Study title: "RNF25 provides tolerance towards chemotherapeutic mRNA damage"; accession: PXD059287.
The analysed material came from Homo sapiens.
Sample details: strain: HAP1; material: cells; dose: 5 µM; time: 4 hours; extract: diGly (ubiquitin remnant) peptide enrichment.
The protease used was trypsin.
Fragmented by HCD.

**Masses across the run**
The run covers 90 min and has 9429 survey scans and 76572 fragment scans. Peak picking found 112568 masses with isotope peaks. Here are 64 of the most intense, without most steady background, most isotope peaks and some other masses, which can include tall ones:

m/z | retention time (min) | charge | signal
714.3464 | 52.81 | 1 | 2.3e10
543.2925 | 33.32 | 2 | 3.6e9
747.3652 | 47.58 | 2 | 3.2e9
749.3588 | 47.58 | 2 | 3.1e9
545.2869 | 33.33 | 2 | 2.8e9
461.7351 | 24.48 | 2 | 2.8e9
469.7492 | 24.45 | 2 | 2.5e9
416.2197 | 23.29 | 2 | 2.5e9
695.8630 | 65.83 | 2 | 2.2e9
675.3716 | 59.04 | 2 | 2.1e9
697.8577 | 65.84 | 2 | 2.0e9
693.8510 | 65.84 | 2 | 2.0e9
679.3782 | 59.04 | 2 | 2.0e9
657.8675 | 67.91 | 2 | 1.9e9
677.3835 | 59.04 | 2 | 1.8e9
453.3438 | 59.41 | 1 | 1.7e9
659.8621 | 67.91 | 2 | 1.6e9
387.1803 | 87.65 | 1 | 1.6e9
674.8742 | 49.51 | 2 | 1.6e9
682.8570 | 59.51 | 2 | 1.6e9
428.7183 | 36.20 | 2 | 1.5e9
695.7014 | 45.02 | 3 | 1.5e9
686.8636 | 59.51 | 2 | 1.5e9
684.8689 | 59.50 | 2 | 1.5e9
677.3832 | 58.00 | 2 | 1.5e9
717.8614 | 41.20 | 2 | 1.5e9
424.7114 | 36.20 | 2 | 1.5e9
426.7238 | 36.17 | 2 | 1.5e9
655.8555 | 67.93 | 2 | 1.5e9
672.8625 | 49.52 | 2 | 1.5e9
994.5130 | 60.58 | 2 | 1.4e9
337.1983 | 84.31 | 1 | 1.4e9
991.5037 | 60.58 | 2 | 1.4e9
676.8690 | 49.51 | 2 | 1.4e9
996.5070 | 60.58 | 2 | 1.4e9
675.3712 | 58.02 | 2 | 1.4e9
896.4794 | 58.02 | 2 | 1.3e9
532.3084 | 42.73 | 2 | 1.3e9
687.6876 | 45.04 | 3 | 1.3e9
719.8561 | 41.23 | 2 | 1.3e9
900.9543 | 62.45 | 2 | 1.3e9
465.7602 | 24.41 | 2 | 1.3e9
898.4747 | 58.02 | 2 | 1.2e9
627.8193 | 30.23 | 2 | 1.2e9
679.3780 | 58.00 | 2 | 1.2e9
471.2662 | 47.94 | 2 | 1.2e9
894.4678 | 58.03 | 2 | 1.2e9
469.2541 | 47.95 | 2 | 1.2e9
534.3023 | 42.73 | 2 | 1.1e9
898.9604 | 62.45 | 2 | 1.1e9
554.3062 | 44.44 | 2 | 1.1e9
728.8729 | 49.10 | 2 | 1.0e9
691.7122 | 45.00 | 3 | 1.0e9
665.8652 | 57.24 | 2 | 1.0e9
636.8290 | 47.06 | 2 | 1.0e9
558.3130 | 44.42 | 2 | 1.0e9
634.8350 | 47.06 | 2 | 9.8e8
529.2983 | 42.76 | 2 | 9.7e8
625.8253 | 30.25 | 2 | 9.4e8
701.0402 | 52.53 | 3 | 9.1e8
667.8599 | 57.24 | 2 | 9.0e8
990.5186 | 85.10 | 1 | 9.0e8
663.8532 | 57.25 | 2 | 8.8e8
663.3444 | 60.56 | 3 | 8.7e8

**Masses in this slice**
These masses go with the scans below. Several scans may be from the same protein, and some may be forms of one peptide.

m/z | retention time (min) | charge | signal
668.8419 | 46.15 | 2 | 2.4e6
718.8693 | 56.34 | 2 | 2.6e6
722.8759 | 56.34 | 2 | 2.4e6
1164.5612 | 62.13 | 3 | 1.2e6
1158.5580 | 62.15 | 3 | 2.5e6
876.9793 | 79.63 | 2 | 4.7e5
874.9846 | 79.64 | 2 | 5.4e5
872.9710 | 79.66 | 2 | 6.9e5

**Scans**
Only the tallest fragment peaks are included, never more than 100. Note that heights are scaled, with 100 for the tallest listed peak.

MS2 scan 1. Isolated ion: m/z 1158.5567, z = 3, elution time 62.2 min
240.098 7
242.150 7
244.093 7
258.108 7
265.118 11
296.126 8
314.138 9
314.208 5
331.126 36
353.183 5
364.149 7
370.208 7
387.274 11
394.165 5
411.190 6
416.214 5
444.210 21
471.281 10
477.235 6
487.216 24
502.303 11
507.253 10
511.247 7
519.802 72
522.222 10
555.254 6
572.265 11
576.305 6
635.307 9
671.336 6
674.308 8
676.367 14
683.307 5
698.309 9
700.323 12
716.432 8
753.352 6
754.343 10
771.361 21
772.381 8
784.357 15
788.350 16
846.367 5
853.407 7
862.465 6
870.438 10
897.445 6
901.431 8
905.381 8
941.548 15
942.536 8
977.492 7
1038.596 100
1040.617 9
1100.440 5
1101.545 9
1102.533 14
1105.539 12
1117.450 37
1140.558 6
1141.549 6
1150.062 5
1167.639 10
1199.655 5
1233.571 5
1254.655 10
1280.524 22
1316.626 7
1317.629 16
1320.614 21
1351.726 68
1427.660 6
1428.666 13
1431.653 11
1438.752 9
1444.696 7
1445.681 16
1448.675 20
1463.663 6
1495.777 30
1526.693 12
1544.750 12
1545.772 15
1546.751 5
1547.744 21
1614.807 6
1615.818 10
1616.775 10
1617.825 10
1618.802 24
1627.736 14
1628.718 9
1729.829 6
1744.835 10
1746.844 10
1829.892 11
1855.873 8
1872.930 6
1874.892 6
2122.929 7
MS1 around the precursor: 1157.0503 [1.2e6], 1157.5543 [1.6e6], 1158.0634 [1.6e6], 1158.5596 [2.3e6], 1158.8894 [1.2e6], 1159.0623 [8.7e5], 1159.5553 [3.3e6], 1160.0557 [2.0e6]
Top hit: TYEQIKVDENENC[+125.0477]SSLGSPSEPPQTLDLVR
Certainty: 0.90
Other possibilities: none in contention
Labelled peaks: 387.274: y3 +LVR; 502.303: y4 +D; 716.432: y6 +TL; 941.548: y8 +PQ; 471.281: y8²⁺; 1038.596: y9 +P; 519.802: y9²⁺; 1167.639: y10 +E; 1254.655: y11 +S; 1351.726: y12 +P; 676.367: y12²⁺; 1438.752: y13 +S; 1495.777: y14 +G; 265.118: b2 +TY; 394.165: b3 +E; 522.222: b4 +Q; 635.307: b5 +I; 862.465: b7 +KV; 977.492: b8 +D; 1463.663: b12; 846.367: b13²⁺ +C[+125.0477]; 2122.929: b18; 1445.681: b12-H2O; 296.126: internal PSE-H2O; 314.138: internal PSE; 411.190: internal PSEP

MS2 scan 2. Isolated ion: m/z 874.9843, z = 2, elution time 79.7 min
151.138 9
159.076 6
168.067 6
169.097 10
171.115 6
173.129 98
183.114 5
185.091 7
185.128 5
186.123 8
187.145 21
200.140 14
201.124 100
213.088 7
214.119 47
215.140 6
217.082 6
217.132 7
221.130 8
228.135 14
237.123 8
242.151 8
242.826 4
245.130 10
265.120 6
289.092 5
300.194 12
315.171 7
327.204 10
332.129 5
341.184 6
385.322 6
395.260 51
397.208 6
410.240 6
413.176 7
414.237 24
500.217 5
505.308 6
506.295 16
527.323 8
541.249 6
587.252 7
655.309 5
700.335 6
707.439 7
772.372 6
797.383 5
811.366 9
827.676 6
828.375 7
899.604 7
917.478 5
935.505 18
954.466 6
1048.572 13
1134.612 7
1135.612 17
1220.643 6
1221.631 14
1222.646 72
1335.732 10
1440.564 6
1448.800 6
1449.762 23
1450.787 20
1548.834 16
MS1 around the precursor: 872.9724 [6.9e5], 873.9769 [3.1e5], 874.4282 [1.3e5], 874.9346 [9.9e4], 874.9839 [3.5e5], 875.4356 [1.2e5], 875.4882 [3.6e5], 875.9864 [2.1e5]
Top hit: TVVNISSLC[+125.0477]ALQPFK[+4.0251]
Certainty: 0.90
Other possibilities: none in contention
Labelled peaks: 151.138: y1 +K[+4.0251]; 395.260: y3 +PF; 707.439: y6 +ALQ; 935.505: y7 +C[+125.0477]; 1048.572: y8 +L; 1135.612: y9 +S; 1222.646: y10 +S; 1335.732: y11 +I; 1449.762: y12 +N; 1548.834: y13 +V; 201.124: b2 +TV; 300.194: b3 +V; 414.237: b4 +N; 527.323: b5 +I; 505.308: y4-H2O; 506.295: y4-NH3; 183.114: b2-H2O; 397.208: b4-NH3; 173.129: a2; 185.128: internal AL; 186.123: internal VN-CO; 200.140: internal NI-CO; 214.119: internal VN; 228.135: internal NI; 242.151: internal LQ; 245.130: internal PF; 327.204: internal VNI; 410.240: internal ALQP; 500.217: internal SLC[+125.0477]A; 541.249: internal C[+125.0477]ALQ

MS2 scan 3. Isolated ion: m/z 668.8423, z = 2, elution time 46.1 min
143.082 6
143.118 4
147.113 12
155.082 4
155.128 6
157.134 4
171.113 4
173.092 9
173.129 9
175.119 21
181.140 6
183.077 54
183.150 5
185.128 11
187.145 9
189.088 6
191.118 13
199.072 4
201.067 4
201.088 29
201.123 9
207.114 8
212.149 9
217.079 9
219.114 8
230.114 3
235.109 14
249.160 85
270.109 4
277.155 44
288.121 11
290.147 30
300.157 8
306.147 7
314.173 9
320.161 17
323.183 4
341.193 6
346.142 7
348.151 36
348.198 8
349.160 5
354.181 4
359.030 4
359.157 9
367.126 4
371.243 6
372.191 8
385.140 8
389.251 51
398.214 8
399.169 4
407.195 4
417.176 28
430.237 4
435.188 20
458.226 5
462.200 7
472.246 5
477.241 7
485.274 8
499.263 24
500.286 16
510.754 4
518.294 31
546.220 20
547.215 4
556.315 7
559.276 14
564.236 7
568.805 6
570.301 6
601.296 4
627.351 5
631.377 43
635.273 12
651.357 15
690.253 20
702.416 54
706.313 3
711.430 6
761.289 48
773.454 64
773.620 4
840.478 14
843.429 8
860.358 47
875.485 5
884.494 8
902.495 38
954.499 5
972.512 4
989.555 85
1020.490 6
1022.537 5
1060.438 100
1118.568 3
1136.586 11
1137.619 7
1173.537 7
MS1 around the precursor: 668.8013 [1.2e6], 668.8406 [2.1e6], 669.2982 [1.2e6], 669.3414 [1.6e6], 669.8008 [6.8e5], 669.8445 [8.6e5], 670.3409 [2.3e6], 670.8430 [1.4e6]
Top hit: (+42.01)-SAFSEAALEK(+114.04)K
Certainty: 0.95
Other possibilities: (+42.01)-SAFSEAALEKK(+114.04) - 0.05
Labelled peaks under the best match: 147.113: y1 +K; 389.251: y2 +K(+114.04); 518.294: y3 +E; 631.377: y4 +L; 702.416: y5 +A; 773.454: y6 +A; 902.495: y7 +E; 1136.586: y9 +FS; 568.805: y9²⁺; 201.088: b2 +(+42.01)-SA; 348.151: b3 +F; 435.188: b4 +S; 564.236: b5 +E; 635.273: b6 +A; 706.313: b7 +A; 371.243: y2-H2O; 500.286: y3-H2O; 884.494: y7-H2O; 972.512: y8-NH3; 183.077: b2-H2O; 417.176: b4-H2O; 546.220: b5-H2O; 1173.537: b10-NH3; 173.092: a2; 320.161: a3; 407.195: a4; 270.109: internal SEA-H2O; 288.121: internal SEA; 306.147: internal AFS; 314.173: internal ALE; 359.157: internal SEAA; 485.274: internal LEK(+114.04)

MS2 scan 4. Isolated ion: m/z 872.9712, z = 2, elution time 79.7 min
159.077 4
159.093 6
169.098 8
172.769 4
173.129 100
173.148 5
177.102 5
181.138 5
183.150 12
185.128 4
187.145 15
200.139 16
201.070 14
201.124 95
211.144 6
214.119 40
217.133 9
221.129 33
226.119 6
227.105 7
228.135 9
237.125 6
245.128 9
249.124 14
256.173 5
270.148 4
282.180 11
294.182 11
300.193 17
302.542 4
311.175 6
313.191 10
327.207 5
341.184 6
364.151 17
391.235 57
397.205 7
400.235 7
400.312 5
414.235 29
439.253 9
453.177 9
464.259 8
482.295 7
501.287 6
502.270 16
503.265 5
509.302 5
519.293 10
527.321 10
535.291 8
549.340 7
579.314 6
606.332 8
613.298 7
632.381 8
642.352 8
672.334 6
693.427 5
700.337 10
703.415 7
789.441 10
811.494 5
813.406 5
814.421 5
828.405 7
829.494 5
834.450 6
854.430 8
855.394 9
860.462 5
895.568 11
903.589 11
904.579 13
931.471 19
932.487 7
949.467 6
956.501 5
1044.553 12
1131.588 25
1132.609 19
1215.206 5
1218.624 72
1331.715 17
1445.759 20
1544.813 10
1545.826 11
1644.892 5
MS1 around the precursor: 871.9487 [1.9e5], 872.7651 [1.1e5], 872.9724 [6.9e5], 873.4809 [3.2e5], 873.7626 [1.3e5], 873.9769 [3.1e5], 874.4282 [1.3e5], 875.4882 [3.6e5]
Relative to scan 2, the neutral mass is about 4.03 Da lighter. Shared peaks include scan 2's b2, b3, b4 and b5. Moved by the same mass: that scan's y3 to 391.235, y6 to 703.415, y7 to 931.471, y8 to 1044.553, y9 to 1131.588.
Top hit: TVVNISSLC[+125.0477]ALQPFK
Certainty: 0.90
Other possibilities: none in contention
Labelled peaks: 294.182: y2 +FK; 391.235: y3 +P; 519.293: y4 +Q; 632.381: y5 +L; 703.415: y6 +A; 931.471: y7 +C[+125.0477]; 1044.553: y8 +L; 1131.588: y9 +S; 1218.624: y10 +S; 1331.715: y11 +I; 1445.759: y12 +N; 1544.813: y13 +V; 201.124: b2 +TV; 300.193: b3 +V; 414.235: b4 +N; 527.321: b5 +I; 502.270: y4-NH3; 282.180: b3-H2O; 397.205: b4-NH3; 509.302: b5-H2O; 173.129: a2; 185.128: internal AL; 200.139: internal NI-CO; 214.119: internal VN; 217.133: internal PF-CO; 226.119: internal QP; 228.135: internal NI; 245.128: internal PF; 1545.826: y13+i

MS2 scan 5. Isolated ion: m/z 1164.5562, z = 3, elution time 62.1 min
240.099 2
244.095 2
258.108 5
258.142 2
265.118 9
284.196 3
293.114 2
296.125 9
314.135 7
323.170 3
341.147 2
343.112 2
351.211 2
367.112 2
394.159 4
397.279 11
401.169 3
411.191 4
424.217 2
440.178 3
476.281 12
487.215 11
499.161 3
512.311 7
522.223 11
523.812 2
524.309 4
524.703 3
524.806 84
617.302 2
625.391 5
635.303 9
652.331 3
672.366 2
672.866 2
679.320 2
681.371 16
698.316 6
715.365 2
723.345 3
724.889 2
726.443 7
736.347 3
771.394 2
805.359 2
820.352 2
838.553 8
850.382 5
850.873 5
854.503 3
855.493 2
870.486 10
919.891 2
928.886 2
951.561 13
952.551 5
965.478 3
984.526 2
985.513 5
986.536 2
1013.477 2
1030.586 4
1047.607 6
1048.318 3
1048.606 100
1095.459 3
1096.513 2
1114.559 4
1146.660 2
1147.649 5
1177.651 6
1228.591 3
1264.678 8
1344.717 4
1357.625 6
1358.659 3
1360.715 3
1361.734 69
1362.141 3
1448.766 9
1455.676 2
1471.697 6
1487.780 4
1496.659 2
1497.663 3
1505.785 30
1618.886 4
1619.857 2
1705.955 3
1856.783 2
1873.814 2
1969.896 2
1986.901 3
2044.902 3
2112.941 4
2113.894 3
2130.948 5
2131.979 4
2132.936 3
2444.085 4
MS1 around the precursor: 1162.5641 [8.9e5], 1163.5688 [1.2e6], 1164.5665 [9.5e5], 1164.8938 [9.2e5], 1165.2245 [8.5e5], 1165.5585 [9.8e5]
Relative to scan 1, the neutral mass is about 18.00 Da heavier. Recurring here: scan 1's b2, b3, b4 and b5.
Top hit: TYEQIK[+8.0142]VDENENC[+125.0477]SSLGSPSEPPQTLDLVR[+10.0083]
Certainty: 0.90
Other possibilities: none in contention
Labelled peaks: 284.196: y2 +VR[+10.0083]; 397.279: y3 +L; 512.311: y4 +D; 625.391: y5 +L; 726.443: y6 +T; 854.503: y7 +Q; 951.561: y8 +P; 476.281: y8²⁺; 1048.606: y9 +P; 524.806: y9²⁺; 1177.651: y10 +E; 1264.678: y11 +S; 1361.734: y12 +P; 681.371: y12²⁺; 1448.766: y13 +S; 724.889: y13²⁺; 1505.785: y14 +G; 1618.886: y15 +L; 265.118: b2 +TY; 394.159: b3 +E; 522.223: b4 +Q; 635.303: b5 +I; 870.486: b7 +K[+8.0142]V; 985.513: b8 +D; 1114.559: b9 +E; 1228.591: b10 +N; 1357.625: b11 +E; 679.320: b11²⁺; 1471.697: b12 +N; 736.347: b12²⁺; 850.382: b13²⁺ +C[+125.0477]; 1873.814: b15 +SS; 1986.901: b16 +L; 2130.948: b18 +GS; 2444.085: b21 +PSE; 1030.586: y9-H2O; 1344.717: y12-NH3; 672.366: y12-H2O²⁺; 672.866: y12-NH3²⁺; 1487.780: y14-H2O; 617.302: b5-H2O; 1856.783: b15-NH3; 928.886: b15-NH3²⁺; 1969.896: b16-NH3; 2112.941: b18-H2O; 2113.894: b18-NH3; 240.099: internal EQ-H2O; 244.095: internal EN; 258.108: internal EQ; 293.114: internal YE; 296.125: internal PSE-H2O; 314.135: internal PSE; 323.170: internal PPQ; 351.211: internal K[+8.0142]VD; 401.169: internal SPSE; 411.191: internal PSEP; 652.331: internal PPQTLD

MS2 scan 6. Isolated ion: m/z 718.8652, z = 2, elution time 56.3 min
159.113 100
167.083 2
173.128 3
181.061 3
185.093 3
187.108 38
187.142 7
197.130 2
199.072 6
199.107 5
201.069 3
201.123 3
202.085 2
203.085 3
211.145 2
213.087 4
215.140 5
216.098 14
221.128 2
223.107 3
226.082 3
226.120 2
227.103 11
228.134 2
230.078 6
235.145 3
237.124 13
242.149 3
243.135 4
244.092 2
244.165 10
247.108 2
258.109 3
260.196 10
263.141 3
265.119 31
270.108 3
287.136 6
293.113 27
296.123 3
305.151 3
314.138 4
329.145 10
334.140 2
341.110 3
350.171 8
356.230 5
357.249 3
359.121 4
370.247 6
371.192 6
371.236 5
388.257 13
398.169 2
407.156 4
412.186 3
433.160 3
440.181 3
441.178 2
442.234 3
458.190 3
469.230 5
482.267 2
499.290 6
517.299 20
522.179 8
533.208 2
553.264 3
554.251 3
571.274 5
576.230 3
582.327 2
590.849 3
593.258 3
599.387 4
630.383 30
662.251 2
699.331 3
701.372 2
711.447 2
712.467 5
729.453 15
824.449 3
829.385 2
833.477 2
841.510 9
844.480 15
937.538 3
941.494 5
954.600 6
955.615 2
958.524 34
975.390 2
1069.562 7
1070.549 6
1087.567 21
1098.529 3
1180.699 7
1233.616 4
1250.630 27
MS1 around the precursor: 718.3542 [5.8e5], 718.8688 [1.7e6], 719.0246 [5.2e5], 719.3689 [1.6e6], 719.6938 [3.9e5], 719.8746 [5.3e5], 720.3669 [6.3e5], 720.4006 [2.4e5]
Top hit: SVYENDVLEQLK
Certainty: 0.99
Other possibilities: none in contention
Labelled peaks: 260.196: y2 +LK; 388.257: y3 +Q; 517.299: y4 +E; 630.383: y5 +L; 729.453: y6 +V; 844.480: y7 +D; 958.524: y8 +N; 1087.567: y9 +E; 1250.630: y10 +Y; 187.108: b2 +SV; 350.171: b3 +Y; 593.258: b5 +EN; 370.247: y3-H2O; 499.290: y4-H2O; 711.447: y6-H2O; 941.494: y8-NH3; 1069.562: y9-H2O; 1070.549: y9-NH3; 576.230: b5-NH3; 159.113: a2; 215.140: internal LE-CO; 216.098: internal EN-CO; 226.082: internal EN-H2O; 230.078: internal ND; 235.145: internal VY-CO; 242.149: internal QL; 243.135: internal LE; 244.092: internal EN; 258.109: internal EQ; 263.141: internal VY; 265.119: internal YE-CO; 293.113: internal YE; 329.145: internal NDV; 341.110: internal END-H2O; 359.121: internal END; 371.192: internal LEQ; 407.156: internal YEN; 442.234: internal NDVL; 458.190: internal ENDV

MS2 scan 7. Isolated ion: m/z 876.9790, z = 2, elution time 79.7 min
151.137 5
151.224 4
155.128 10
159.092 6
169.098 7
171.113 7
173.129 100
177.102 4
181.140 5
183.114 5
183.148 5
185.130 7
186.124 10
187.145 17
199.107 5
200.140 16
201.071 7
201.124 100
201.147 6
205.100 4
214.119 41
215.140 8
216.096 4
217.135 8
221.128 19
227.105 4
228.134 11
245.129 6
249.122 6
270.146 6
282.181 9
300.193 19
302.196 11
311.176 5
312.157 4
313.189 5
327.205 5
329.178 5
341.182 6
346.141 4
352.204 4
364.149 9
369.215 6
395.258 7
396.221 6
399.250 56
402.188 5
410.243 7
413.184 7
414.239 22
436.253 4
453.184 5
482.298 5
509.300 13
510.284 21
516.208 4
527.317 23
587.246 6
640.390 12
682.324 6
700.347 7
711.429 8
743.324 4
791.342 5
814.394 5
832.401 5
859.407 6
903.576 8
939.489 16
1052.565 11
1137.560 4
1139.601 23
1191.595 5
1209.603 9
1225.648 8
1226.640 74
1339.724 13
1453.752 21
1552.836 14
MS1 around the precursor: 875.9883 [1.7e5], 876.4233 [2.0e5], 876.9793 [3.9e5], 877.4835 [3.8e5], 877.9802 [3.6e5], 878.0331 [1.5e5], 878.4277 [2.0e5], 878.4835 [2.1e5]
Compared with scan 4, the neutral mass is about 8.02 Da heavier. Recurring here: that scan's b2, b3, b4 and b5. Shifted by that mass: scan 4's y2 to 302.196, y3 to 399.250, y5 to 640.390, y6 to 711.429, y7 to 939.489.
Top hit: TVVNISSLC[+125.0477]ALQPFK[+8.0142]
Certainty: 0.90
Other possibilities: none in contention
Labelled peaks: 155.128: y1 +K[+8.0142]; 302.196: y2 +F; 399.250: y3 +P; 640.390: y5 +LQ; 711.429: y6 +A; 939.489: y7 +C[+125.0477]; 1052.565: y8 +L; 1139.601: y9 +S; 1339.724: y11 +IS; 1453.752: y12 +N; 1552.836: y13 +V; 201.124: b2 +TV; 300.193: b3 +V; 414.239: b4 +N; 527.317: b5 +I; 1226.640: b11; 509.300: y4-H2O; 183.114: b2-H2O; 282.181: b3-H2O; 396.221: b4-H2O; 1209.603: b11-NH3; 173.129: a2; 185.130: internal AL; 186.124: internal VN-CO; 200.140: internal NI-CO; 214.119: internal VN; 217.135: internal PF-CO; 228.134: internal NI; 245.129: internal PF; 313.189: internal VVN; 327.205: internal VNI; 410.243: internal ALQP; 413.184: internal LC[+125.0477]A

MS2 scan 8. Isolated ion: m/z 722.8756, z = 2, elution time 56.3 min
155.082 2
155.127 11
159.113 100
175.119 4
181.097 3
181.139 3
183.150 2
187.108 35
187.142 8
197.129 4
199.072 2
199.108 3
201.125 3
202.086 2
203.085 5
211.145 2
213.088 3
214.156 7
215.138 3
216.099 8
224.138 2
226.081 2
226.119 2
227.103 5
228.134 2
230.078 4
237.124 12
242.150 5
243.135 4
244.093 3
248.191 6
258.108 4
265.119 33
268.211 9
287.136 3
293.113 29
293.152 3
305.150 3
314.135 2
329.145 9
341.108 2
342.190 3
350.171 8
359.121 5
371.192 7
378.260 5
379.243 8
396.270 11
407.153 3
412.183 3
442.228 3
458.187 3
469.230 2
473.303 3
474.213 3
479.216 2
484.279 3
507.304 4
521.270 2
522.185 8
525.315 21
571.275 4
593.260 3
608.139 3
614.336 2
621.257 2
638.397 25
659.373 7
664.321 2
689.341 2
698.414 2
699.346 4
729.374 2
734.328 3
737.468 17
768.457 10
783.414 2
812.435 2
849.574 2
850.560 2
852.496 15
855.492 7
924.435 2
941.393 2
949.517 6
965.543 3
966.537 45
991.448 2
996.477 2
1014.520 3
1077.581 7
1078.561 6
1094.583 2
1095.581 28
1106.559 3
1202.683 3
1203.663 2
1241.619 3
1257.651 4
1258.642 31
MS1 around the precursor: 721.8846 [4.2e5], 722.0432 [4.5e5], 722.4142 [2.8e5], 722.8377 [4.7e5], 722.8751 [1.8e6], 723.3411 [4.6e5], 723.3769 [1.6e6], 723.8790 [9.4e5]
Compared with scan 6, this peptide measures about 8.02 Da heavier. The peaks in common include that scan's b2, b3 and b5. Shifted by that mass: that scan's y2 to 268.211, y3 to 396.270, y4 to 525.315, y5 to 638.397, y6 to 737.468.
Top hit: SVYENDVLEQLK(+8.01)
Certainty: 0.99
Other possibilities: none in contention
Labelled peaks: 155.127: y1 +K(+8.01); 268.211: y2 +L; 396.270: y3 +Q; 525.315: y4 +E; 638.397: y5 +L; 737.468: y6 +V; 852.496: y7 +D; 966.537: y8 +N; 1095.581: y9 +E; 1258.642: y10 +Y; 187.108: b2 +SV; 350.171: b3 +Y; 479.216: b4 +E; 593.260: b5 +N; 378.260: y3-H2O; 379.243: y3-NH3; 507.304: y4-H2O; 949.517: y8-NH3; 1077.581: y9-H2O; 1078.561: y9-NH3; 1241.619: y10-NH3; 159.113: a2; 214.156: internal QL-CO; 215.138: internal LE-CO; 216.099: internal EN-CO; 226.081: internal EN-H2O; 230.078: internal ND; 242.150: internal QL; 243.135: internal LE; 244.093: internal EN; 258.108: internal EQ; 265.119: internal YE-CO; 293.113: internal YE; 329.145: internal NDV; 341.108: internal END-H2O; 359.121: internal END; 371.192: internal LEQ; 442.228: internal NDVL; 458.187: internal ENDV; 484.279: internal LEQL; 522.185: internal YEND

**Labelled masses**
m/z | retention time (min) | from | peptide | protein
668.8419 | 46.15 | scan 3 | (+42.01)-SAFSEAALEK(+114.04)K (site uncertain) | RPRD1A
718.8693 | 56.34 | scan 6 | SVYENDVLEQLK | RPRD1A
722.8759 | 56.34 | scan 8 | SVYENDVLEQLK(+8.01) | RPRD1A
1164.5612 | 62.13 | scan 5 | TYEQIK[+8.0142]VDENENC[+125.0477]SSLGSPSEPPQTLDLVR[+10.0083] | RPRD1A
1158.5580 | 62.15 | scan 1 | TYEQIKVDENENC[+125.0477]SSLGSPSEPPQTLDLVR | RPRD1A
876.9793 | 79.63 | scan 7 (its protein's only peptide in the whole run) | TVVNISSLC[+125.0477]ALQPFK[+8.0142] | SPR (rests on one peptide)
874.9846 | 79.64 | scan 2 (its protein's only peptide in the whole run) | TVVNISSLC[+125.0477]ALQPFK[+4.0251] | SPR (rests on one peptide)
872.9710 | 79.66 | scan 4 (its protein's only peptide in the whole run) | TVVNISSLC[+125.0477]ALQPFK | SPR (rests on one peptide)

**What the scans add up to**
- Scans 1, 3, 5, 6 and 8: 3 peptides of Regulation of nuclear pre-mRNA domain-containing protein 1A (RPRD1A, Q96P16). These scans cover residues 2-12, 115-126 and 139-168 of its 312 residues.